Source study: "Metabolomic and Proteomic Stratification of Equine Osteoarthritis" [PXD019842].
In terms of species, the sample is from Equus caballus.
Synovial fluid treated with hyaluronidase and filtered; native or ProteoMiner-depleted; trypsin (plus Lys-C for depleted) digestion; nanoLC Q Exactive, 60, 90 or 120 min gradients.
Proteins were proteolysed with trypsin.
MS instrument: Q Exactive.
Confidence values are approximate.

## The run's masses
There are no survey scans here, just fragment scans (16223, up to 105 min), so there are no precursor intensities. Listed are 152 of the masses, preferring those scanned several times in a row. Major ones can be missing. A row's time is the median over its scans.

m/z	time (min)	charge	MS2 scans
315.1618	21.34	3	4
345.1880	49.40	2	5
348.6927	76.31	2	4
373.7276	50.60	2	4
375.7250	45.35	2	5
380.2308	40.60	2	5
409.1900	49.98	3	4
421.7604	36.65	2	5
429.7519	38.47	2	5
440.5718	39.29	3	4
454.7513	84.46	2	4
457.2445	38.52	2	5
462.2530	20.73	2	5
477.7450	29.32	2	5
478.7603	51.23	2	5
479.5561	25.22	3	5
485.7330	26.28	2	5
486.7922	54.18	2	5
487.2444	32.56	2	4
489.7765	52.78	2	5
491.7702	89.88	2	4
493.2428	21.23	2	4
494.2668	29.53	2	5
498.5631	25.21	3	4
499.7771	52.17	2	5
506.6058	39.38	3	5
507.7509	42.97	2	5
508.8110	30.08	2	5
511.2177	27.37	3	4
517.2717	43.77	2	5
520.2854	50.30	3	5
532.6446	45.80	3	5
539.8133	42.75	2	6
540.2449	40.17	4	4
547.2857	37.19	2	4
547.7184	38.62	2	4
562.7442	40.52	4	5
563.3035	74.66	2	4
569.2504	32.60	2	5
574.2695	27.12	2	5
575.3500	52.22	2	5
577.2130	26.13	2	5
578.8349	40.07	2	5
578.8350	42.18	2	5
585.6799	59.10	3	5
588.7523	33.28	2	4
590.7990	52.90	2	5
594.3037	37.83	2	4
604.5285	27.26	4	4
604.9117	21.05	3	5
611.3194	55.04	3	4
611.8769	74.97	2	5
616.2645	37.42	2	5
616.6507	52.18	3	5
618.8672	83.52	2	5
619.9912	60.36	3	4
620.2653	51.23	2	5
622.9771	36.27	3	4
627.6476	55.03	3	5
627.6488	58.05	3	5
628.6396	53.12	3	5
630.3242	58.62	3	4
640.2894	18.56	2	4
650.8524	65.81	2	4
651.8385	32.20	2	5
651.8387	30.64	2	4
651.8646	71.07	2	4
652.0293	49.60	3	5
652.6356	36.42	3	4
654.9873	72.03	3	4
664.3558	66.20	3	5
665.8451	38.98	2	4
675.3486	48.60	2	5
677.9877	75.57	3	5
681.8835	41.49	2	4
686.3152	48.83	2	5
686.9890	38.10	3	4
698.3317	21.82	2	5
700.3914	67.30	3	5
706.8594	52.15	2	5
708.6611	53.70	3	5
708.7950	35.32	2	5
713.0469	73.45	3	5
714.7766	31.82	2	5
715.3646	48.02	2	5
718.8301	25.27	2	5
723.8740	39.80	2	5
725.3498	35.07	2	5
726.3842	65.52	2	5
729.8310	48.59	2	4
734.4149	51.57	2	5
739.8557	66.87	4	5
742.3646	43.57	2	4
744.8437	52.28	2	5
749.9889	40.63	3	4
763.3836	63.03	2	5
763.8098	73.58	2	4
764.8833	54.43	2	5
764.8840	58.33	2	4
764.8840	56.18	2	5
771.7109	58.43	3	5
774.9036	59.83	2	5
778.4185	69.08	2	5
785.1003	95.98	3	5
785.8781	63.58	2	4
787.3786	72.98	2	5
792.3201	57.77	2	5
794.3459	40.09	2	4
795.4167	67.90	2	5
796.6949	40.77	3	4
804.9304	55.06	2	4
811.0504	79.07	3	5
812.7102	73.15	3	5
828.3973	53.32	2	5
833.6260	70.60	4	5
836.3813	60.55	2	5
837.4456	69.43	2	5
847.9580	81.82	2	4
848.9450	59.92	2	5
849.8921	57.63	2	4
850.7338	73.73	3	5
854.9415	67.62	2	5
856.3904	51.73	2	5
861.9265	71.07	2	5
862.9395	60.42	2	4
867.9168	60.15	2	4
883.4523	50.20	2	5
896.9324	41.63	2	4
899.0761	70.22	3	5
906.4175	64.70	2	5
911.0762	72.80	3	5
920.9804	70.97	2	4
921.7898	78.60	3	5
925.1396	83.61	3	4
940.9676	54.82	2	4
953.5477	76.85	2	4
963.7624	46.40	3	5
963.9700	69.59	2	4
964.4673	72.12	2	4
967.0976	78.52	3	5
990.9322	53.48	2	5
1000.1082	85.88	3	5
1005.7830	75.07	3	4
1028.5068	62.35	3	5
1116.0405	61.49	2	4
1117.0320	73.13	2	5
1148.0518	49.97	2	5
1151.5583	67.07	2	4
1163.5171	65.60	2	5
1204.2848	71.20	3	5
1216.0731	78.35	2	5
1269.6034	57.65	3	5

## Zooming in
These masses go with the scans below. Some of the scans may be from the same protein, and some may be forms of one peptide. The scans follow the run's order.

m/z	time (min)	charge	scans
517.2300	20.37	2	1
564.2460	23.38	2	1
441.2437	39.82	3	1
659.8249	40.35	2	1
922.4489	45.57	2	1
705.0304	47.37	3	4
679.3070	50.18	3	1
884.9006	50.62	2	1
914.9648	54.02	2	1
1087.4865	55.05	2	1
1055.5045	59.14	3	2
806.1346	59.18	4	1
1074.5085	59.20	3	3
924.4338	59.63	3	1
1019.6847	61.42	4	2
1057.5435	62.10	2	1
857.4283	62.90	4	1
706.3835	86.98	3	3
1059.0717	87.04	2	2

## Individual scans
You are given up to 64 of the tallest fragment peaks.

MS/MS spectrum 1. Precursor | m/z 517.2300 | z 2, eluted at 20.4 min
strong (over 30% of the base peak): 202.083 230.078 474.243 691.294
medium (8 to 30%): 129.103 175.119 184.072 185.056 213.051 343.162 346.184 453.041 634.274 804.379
Top candidate: NDLGC(+57.02)GAGGGR
Conf.: 0.99
Assignments: 175.119 is y1, 202.083 is a2, 213.051 is b2-17, 230.078 is b2, 343.162 is b3, 346.184 is y4, 474.243 is y6, 634.274 is y7, 691.294 is y8, 804.379 is y9

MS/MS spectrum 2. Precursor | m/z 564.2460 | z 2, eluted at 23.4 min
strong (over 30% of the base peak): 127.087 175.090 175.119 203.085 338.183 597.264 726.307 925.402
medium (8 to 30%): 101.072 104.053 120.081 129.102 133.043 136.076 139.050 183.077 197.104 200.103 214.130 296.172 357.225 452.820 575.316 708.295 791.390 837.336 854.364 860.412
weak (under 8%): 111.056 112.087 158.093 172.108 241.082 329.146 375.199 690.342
Top candidate: AMAQESGDYR
Conf.: 0.99
Assignments: 101.072 is immonium Q, 104.053 is immonium M, 112.087 is immonium R-17, 136.076 is immonium Y, 158.093 is y1-17, 172.108 is int AQ-28, 175.090 is a2, 175.119 is y1, 200.103 is int AQ, 203.085 is b2, 329.146 is int AQE, 338.183 is y2, 597.264 is y5, 708.295 is y6-18, 726.307 is y6, 837.336 is y7-17, 854.364 is y7, 925.402 is y8

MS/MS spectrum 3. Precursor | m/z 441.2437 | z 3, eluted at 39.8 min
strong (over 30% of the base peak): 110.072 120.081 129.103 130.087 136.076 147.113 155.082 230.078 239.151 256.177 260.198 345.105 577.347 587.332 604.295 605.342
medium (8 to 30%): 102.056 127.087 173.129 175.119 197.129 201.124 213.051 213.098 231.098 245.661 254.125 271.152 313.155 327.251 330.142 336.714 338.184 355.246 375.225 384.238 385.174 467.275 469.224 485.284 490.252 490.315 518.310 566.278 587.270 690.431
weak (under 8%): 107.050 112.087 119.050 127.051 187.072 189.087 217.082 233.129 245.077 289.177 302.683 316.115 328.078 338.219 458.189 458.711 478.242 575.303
Top candidate: VRVYSLNDDLK
Conf.: 0.99
Assignments: 112.087 is immonium R-17, 129.103 is y1-18, 130.087 is y1-17, 136.076 is immonium Y, 147.113 is y1, 173.129 is int SL-28, 201.124 is int SL, 230.078 is int ND, 239.151 is b2-17, 256.177 is b2, 260.198 is y2, 327.251 is a3, 338.219 is b3-17, 345.105 is int NDD, 355.246 is b3, 375.225 is y3, 458.189 is int LNDD, 490.252 is y4, 490.315 is a4, 518.310 is b4, 577.347 is a5, 587.270 is y5-17, 587.332 is b5-18, 604.295 is y5, 605.342 is b5

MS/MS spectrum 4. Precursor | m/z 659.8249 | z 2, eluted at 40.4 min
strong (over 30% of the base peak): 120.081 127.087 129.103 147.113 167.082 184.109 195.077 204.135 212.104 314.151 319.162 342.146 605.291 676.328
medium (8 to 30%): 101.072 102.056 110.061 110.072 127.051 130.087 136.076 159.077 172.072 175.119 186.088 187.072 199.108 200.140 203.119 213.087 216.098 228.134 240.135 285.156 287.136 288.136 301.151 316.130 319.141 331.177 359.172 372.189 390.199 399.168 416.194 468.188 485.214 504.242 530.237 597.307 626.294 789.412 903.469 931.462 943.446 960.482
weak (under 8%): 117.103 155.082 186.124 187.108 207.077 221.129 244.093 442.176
Top candidate: (+26.02)-QGFGNIATNADGK
Conf.: 0.85
Assignments: 101.072 is immonium Q, 120.081 is immonium F, 127.087 is a1, 129.103 is y1-18, 130.087 is y1-17, 147.113 is y1, 155.082 is b1, 159.077 is int AD-28, 172.072 is int GN, 184.109 is a2, 186.088 is int NA, 186.124 is y2-18, 187.072 is int AD, 187.108 is y2-17, 195.077 is b2-17, 200.140 is int NI-28, 204.135 is y2, 212.104 is b2, 216.098 is int TN, 228.134 is int NI, 244.093 is int ADG, 285.156 is int GNI, 287.136 is int ATN, 301.151 is y3-18, 319.141 is int FGN, 319.162 is y3, 331.177 is a3, 342.146 is b3-17, 359.172 is b3, 372.189 is y4-18, 390.199 is y4, 399.168 is b4-17, 416.194 is b4, 504.242 is y5, 530.237 is b5, 605.291 is y6, 626.294 is b6-17, 676.328 is y7, 789.412 is y8, 943.446 is y10-17, 960.482 is y10

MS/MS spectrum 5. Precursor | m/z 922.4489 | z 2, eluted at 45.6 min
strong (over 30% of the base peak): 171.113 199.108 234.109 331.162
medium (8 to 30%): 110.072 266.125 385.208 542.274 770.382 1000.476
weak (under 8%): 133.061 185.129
Top candidate: HQLYIDETVNSNVPTN
Conf.: 0.90
Assignments: 110.072 is immonium H, 133.061 is y1, 171.113 is int PT-28, 199.108 is int PT, 234.109 is y2, 266.125 is b2, 331.162 is y3, 542.274 is b4, 770.382 is b6, 1000.476 is b8

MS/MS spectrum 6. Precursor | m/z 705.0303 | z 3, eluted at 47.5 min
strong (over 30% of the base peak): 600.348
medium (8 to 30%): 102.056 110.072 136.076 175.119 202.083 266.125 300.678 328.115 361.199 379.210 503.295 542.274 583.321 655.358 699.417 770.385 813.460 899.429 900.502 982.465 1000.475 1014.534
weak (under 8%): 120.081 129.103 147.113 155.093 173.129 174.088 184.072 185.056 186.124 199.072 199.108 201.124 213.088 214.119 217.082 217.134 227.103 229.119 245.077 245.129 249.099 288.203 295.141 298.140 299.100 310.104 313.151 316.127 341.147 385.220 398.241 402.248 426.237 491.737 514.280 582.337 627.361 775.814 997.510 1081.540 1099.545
Against scan 5, the neutral mass is about 269.19 Da heavier. The peaks in common include scan 5's b2, b4, b6 and b8. Moved by the same mass: that scan's y1 to 402.248 (y3 here), y2 to 503.295 (y4 here), y3 to 600.348 (y5 here).
Top candidate: HQLYIDETVNSNVPTNIR
Conf.: 0.99
Assignments: 102.056 is immonium E, 110.072 is immonium H, 136.076 is immonium Y, 173.129 is int TV-28, 174.088 is int NS-28, 175.119 is y1, 184.072 is int NS-18, 186.124 is int VN-28, 199.108 is int PT, 201.124 is int TV, 202.083 is int NS, 214.119 is int VN, 217.082 is int DE-28, 229.119 is int ID, 245.077 is int DE, 249.099 is b2-17, 266.125 is b2, 288.203 is y2, 295.141 is int PTN-18, 300.678 is y5^2, 313.151 is int PTN, 316.127 is int NSN, 361.199 is b3-18, 379.210 is b3, 385.220 is y3-17, 402.248 is y3, 426.237 is int PTNI, 491.737 is b8-18^2, 503.295 is y4, 514.280 is a4, 542.274 is b4, 582.337 is y5-18, 583.321 is y5-17, 600.348 is y5, 627.361 is a5, 655.358 is b5, 699.417 is y6, 770.385 is b6, 813.460 is y7, 899.429 is b7, 982.465 is b8-18, 997.510 is y9-17, 1000.475 is b8, 1014.534 is y9, 1081.540 is b9-18, 1099.545 is b9

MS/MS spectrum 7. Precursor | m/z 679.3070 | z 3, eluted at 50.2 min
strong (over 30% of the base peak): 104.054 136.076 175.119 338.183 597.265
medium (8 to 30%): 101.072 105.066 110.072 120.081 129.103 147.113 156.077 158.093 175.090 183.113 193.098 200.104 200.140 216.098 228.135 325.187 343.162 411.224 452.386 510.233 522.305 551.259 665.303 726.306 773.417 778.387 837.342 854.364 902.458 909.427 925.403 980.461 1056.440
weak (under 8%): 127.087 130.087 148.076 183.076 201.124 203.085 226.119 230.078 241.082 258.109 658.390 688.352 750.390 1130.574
Compared with scan 2, this peptide measures about 908.42 Da heavier. Recurring here: that scan's y1, y2, y5, y6, y7 and y8.
Top candidate: NIAHDNLMAMAQESGDYR
Conf.: 0.99
Assignments: 101.072 is immonium Q, 104.054 is immonium M, 110.072 is immonium H, 136.076 is immonium Y, 158.093 is y1-17, 175.090 is int MA-28, 175.119 is y1, 200.104 is int AQ, 200.140 is a2, 203.085 is int MA, 228.135 is b2, 230.078 is int DN, 258.109 is int QE, 338.183 is y2, 510.233 is y4, 551.259 is b5, 597.265 is y5, 665.303 is b6, 726.306 is y6, 750.390 is a7, 778.387 is b7, 837.342 is y7-17, 854.364 is y7, 909.427 is b8, 925.403 is y8, 980.461 is b9, 1056.440 is y9
Looks chimeric with: LNDLEDALQQAK/2 at m/z 679.36, with 147.113 is y1, 343.162 is b3, 658.390 is y6, 773.417 is y7, 902.458 is y8, 1130.574 is y10

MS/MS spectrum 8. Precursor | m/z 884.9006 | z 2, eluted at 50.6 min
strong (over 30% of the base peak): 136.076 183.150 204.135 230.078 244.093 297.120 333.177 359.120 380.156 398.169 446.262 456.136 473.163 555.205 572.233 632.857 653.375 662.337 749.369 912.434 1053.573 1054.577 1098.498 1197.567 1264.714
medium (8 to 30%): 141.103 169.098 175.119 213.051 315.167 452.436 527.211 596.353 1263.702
Top candidate: DNENVVGEYSSELE(+57.02)K
Conf.: 0.65
Could also be: DNENVVGEYSSELEK(+57.02) - 0.10
Assignments, assuming the first: 136.076 is immonium Y, 213.051 is b2-17, 230.078 is b2, 244.093 is int NE, 315.167 is y2-18, 333.177 is y2, 359.120 is b3, 446.262 is y3, 456.136 is b4-17, 473.163 is b4, 555.205 is b5-17, 572.233 is b5, 662.337 is y5, 749.369 is y6, 912.434 is y7, 1098.498 is y9, 1197.567 is y10

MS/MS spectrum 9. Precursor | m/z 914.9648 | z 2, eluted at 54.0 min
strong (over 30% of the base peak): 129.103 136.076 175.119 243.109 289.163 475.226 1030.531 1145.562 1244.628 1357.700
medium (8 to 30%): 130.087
Top candidate: GTAGNALVDGASQLVGENR
Conf.: 0.90
Assignments: 175.119 is y1, 243.109 is int AGN, 289.163 is y2, 475.226 is y4, 1030.531 is y10, 1145.562 is y11, 1244.628 is y12, 1357.700 is y13

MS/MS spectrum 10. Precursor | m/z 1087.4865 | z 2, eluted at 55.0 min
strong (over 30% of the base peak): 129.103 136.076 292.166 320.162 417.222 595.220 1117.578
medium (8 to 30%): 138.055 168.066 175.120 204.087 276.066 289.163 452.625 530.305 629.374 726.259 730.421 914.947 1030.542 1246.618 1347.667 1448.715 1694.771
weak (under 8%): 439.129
Top candidate: (+57.02)-VYC(+57.02)DMTTESGGWTVIQNR
Conf.: 0.70
Assignments: 129.103 is a1, 136.076 is immonium Y, 175.120 is y1, 276.066 is int C(+57.02)D, 289.163 is y2, 292.166 is a2, 320.162 is b2, 417.222 is y3, 439.129 is int YC(+57.02)D, 530.305 is y4, 595.220 is b4, 629.374 is y5, 726.259 is b5, 730.421 is y6, 1030.542 is y9, 1117.578 is y10, 1246.618 is y11, 1347.667 is y12, 1448.715 is y13, 1694.771 is y15

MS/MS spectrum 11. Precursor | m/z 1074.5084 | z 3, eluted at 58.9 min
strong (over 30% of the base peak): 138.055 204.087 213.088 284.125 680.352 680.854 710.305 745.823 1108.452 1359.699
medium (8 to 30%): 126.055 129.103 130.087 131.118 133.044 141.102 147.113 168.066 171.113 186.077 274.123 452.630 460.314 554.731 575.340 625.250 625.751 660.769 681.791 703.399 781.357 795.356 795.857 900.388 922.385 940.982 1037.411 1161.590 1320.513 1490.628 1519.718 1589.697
Top candidate: APDAGGC(+57.02)VH(+57.02)ADPDLGVLC(+57.02)PTGC(+57.02)QLQDTLVK
Conf.: 0.35
Assignments: 129.103 is y1-18, 130.087 is y1-17, 133.044 is immonium C(cam), 141.102 is a2, 147.113 is y1, 171.113 is int LG, 213.088 is int PD, 274.123 is int LC(+57.02), 284.125 is b3, 460.314 is y4, 554.731 is b11^2, 575.340 is y5, 660.769 is b13^2, 680.352 is y12^2, 680.854 is y12^2 iso1, 703.399 is y6, 745.823 is b15^2, 795.356 is b16^2, 795.857 is b16^2 iso1, 922.385 is b9, 1108.452 is b11, 1161.590 is y10, 1359.699 is y12, 1490.628 is b15, 1519.718 is y13, 1589.697 is b16

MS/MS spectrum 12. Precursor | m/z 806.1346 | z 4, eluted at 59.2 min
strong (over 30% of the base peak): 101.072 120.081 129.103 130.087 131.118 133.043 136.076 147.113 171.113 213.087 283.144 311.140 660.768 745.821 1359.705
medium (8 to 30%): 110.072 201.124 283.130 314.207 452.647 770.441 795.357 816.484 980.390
Top candidate: APDAGGC(+57.02)VH(+57.02)ADPDLGVLC(+57.02)PTGC(+57.02)QLQDTLVK
Conf.: 0.20
Could also be: (+57.02)-APDAGGC(+57.02)VHADPDLGVLC(+57.02)PTGC(+57.02)QLQDTLVK - 0.05
Assignments, assuming the first: 101.072 is immonium Q, 110.072 is immonium H, 129.103 is y1-18, 130.087 is y1-17, 133.043 is immonium C(cam), 147.113 is y1, 314.207 is int TLV, 660.768 is b13^2, 745.821 is b15^2, 795.357 is b16^2, 816.484 is y7, 1359.705 is y12

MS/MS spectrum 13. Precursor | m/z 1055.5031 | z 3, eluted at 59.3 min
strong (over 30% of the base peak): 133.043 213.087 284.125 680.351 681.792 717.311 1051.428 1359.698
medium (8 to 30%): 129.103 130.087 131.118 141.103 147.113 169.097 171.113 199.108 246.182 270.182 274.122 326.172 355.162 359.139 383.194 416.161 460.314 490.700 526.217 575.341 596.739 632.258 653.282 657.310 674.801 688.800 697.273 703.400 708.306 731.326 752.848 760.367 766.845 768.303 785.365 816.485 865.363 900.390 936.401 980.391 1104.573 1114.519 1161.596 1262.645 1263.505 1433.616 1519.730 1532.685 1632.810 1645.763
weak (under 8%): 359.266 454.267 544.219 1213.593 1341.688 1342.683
Top candidate: APDAGGC(+57.02)VHADPDLGVLC(+57.02)PTGC(+57.02)QLQDTLVK
Conf.: 0.99
Assignments: 129.103 is y1-18, 130.087 is y1-17, 133.043 is immonium C(cam), 141.103 is a2, 147.113 is y1, 169.097 is b2, 171.113 is int LG, 199.108 is int PT, 213.087 is int PD, 246.182 is y2, 270.182 is int LGV, 274.122 is int LC(+57.02), 284.125 is b3, 326.172 is int PDL, 355.162 is b4, 359.139 is int C(+57.02)PT, 359.266 is y3, 383.194 is int PDLG, 416.161 is int C(+57.02)PTG, 460.314 is y4, 526.217 is b11^2, 544.219 is int PTGC(+57.02)Q, 575.341 is y5, 632.258 is b13^2, 680.351 is y12^2, 688.800 is b14^2, 703.400 is y6, 708.306 is b15-18^2, 717.311 is b15^2, 760.367 is y13^2, 766.845 is b16^2, 816.485 is y7, 865.363 is b9, 936.401 is b10, 1051.428 is b11, 1104.573 is y9, 1161.596 is y10, 1262.645 is y11, 1263.505 is b13, 1341.688 is y12-18, 1342.683 is y12-18 iso1, 1359.698 is y12, 1433.616 is b15, 1519.730 is y13, 1532.685 is b16, 1632.810 is y14, 1645.763 is b17

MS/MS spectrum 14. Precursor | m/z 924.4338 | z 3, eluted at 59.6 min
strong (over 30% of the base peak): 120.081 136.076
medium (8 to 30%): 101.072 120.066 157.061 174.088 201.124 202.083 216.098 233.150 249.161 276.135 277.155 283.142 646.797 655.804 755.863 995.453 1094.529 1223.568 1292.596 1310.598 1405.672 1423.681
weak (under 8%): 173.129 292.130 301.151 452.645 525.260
Top candidate: NSVNELSHNVESISQSSSSNFQYIT
Conf.: 0.90
Assignments: 101.072 is immonium Q, 120.066 is y1, 120.081 is immonium F, 136.076 is immonium Y, 173.129 is int LS-28, 174.088 is a2, 201.124 is int LS, 202.083 is b2, 216.098 is int SQ, 233.150 is y2, 249.161 is int YI-28, 276.135 is int FQ, 277.155 is int YI, 283.142 is b3-18, 292.130 is int QY, 301.151 is b3, 646.797 is b12-18^2, 655.804 is b12^2, 755.863 is b14^2, 995.453 is b9, 1094.529 is b10, 1223.568 is b11, 1292.596 is b12-18, 1310.598 is b12, 1405.672 is b13-18, 1423.681 is b13

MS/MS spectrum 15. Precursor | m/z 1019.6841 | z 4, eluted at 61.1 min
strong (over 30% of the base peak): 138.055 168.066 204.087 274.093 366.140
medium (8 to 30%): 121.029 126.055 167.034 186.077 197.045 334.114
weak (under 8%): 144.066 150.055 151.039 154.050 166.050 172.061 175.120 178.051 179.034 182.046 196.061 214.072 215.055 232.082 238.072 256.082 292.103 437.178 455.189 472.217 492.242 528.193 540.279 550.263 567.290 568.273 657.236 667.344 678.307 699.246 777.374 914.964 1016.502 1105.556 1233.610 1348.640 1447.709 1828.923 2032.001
Top candidate: unassigned

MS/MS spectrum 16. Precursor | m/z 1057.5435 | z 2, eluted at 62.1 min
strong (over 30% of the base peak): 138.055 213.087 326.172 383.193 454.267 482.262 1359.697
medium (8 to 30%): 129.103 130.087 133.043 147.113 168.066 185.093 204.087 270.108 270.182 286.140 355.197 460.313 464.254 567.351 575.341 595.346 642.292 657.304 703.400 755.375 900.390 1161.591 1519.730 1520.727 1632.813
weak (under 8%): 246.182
Against scan 13, the neutral mass is about 1050.42 Da lighter. The peaks in common include that scan's y2, y4, y5, y6, y10, y12, y13 and y14. Moved by the same mass: scan 13's b13 to 213.087 (b2 here), b15 to 383.193 (b4 here), b16 to 482.262 (b5 here), b17 to 595.346 (b6 here).
Top candidate: PDLGVLC(+57.02)PTGC(+57.02)QLQDTLVK
Conf.: 0.99
Assignments: 129.103 is y1-18, 130.087 is y1-17, 133.043 is immonium C(cam), 147.113 is y1, 185.093 is a2, 213.087 is b2, 246.182 is y2, 270.182 is int LGV, 286.140 is int DLG, 326.172 is b3, 355.197 is a4, 383.193 is b4, 454.267 is a5, 460.313 is y4, 464.254 is b5-18, 482.262 is b5, 567.351 is a6, 575.341 is y5, 595.346 is b6, 657.304 is int PTGC(+57.02)QL, 703.400 is y6, 755.375 is b7, 1161.591 is y10, 1359.697 is y12, 1519.730 is y13, 1520.727 is y13 iso1, 1632.813 is y14

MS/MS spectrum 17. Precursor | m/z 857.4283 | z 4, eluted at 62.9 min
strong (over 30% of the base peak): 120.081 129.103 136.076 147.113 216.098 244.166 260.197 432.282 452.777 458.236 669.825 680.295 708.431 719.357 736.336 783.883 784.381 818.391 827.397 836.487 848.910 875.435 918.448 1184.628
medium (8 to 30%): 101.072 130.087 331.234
Top candidate: SVRN(+0.98)SVNELSHNVESISQSSSSNFQYITALK
Conf.: 0.55
Could also be: SVRNSVNELSHN(+0.98)VESISQSSSSNFQYITALK - 0.15; SVRNSVN(+0.98)ELSHNVESISQSSSSNFQYITALK - 0.15
Assignments, assuming the first: 101.072 is immonium Q, 120.081 is immonium F, 129.103 is y1-18, 130.087 is y1-17, 136.076 is immonium Y, 147.113 is y1, 216.098 is int SQ, 260.197 is y2, 331.234 is y3, 432.282 is y4, 458.236 is b4, 669.825 is b12^2, 708.431 is y6, 719.357 is b13^2, 783.883 is b14^2, 784.381 is b14^2 iso1, 818.391 is b15-18^2, 827.397 is b15^2, 836.487 is y7, 918.448 is b17-18^2, 1184.628 is y10

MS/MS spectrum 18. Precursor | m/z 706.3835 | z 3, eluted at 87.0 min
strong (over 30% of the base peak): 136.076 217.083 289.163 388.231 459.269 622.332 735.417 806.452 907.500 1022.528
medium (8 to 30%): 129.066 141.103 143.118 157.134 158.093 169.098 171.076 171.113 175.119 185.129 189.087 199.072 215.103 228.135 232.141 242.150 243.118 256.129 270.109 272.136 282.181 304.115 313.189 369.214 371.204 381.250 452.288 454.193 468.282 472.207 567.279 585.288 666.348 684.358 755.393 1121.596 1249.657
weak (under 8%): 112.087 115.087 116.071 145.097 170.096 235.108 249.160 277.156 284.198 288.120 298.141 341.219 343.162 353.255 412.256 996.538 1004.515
Top candidate: TDSPALVALGAVDTALYAVGGR
Conf.: 0.99
Assignments: 112.087 is immonium R-17, 129.066 is int GA, 136.076 is immonium Y, 141.103 is int PA-28, 143.118 is int VA-28, 157.134 is int AL-28, 158.093 is y1-17, 169.098 is int PA, 171.113 is int VA, 175.119 is y1, 185.129 is int AL, 189.087 is a2, 199.072 is b2-18, 215.103 is int VD, 217.083 is b2, 228.135 is int GAV, 232.141 is y2, 235.108 is int YA, 242.150 is int ALG, 249.160 is int LY-28, 256.129 is int SPA, 270.109 is int DTA-18, 272.136 is y3-17, 277.156 is int LY, 282.181 is int PAL, 284.198 is int ALV, 288.120 is int DTA, 289.163 is y3, 304.115 is b3, 313.189 is int ALGA, 341.219 is int VALG, 343.162 is int GAVD, 369.214 is int SPAL, 371.204 is y4-17, 381.250 is int PALV, 388.231 is y4, 452.288 is int PALVA, 454.193 is b5-18, 459.269 is y5, 472.207 is b5, 567.279 is b6-18, 585.288 is b6, 622.332 is y6, 666.348 is b7-18, 684.358 is b7, 735.417 is y7, 755.393 is b8, 806.452 is y8, 907.500 is y9, 996.538 is b11, 1004.515 is y10-18, 1022.528 is y10, 1121.596 is y11, 1249.657 is y13

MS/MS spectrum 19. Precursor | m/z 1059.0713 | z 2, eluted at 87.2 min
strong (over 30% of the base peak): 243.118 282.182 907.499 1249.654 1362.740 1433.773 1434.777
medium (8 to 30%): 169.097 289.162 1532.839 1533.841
Same neutral mass as scan 18, in a different charge state and at about the same time. Shared peaks include scan 18's y3, y9 and y13.
Top candidate: TDSPALVALGAVDTALYAVGGR
Conf.: 0.90
Assignments: 169.097 is int PA, 282.182 is int PAL, 289.162 is y3, 907.499 is y9, 1249.654 is y13, 1362.740 is y14, 1433.773 is y15, 1434.777 is y15 iso1, 1532.839 is y16, 1533.841 is y16 iso1

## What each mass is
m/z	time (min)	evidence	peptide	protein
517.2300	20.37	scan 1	NDLGC(+57.02)GAGGGR	Complement C5 (A0A9L0RMF3)
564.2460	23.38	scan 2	AMAQESGDYR	C4a anaphylatoxin (A0A9L0R7H5)
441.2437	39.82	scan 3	VRVYSLNDDLK	Complement C5 (A0A9L0RMF3)
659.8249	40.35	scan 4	(+26.02)-QGFGNIATNADGK	FGB
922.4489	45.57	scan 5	HQLYIDETVNSNVPTN	FGB
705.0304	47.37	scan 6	HQLYIDETVNSNVPTNIR	FGB
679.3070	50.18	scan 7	NIAHDNLMAMAQESGDYR	C4a anaphylatoxin (A0A9L0R7H5)
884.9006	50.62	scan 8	DNENVVGEYSSELE(+57.02)K (uncertain)	FGB, if the peptide is right
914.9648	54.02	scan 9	GTAGNALVDGASQLVGENR	FGB
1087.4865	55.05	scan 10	(+57.02)-VYC(+57.02)DMTTESGGWTVIQNR (uncertain)	FGB, if the peptide is right
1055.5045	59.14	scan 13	APDAGGC(+57.02)VHADPDLGVLC(+57.02)PTGC(+57.02)QLQDTLVK	FGB
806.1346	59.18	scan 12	APDAGGC(+57.02)VH(+57.02)ADPDLGVLC(+57.02)PTGC(+57.02)QLQDTLVK (only a guess)	FGB, if the peptide is right
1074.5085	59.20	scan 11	APDAGGC(+57.02)VH(+57.02)ADPDLGVLC(+57.02)PTGC(+57.02)QLQDTLVK (only a guess)	FGB, if the peptide is right
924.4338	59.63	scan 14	NSVNELSHNVESISQSSSSNFQYIT	FGB
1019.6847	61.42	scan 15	unknown	-
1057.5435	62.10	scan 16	PDLGVLC(+57.02)PTGC(+57.02)QLQDTLVK	FGB
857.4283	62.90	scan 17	SVRN(+0.98)SVNELSHNVESISQSSSSNFQYITALK (site uncertain)	FGB
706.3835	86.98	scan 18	TDSPALVALGAVDTALYAVGGR	C4a anaphylatoxin (A0A9L0R7H5)
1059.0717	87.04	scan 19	TDSPALVALGAVDTALYAVGGR	C4a anaphylatoxin (A0A9L0R7H5)

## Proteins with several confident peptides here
- Scans 1 and 3: 2 peptides of Complement C5 (C5, A0A9L0RMF3). These scans cover residues 143-153 and 630-640 of its 1679 residues.
- Scans 2, 7, 18 and 19: 3 peptides of C4a anaphylatoxin (LOC100059239, A0A9L0R7H5). These scans cover residues 593-614 and 1211-1228 of its 1744 residues.
- Scans 4, 5, 6, 9, 13, 14, 16 and 17: 8 peptides of Fibrinogen beta chain (FGB, F6PH38). These scans cover residues 93-122, 126-156, 183-200, 305-317 and 381-399 of its 495 residues. Scans 8, 10, 11 and 12 may belong here too.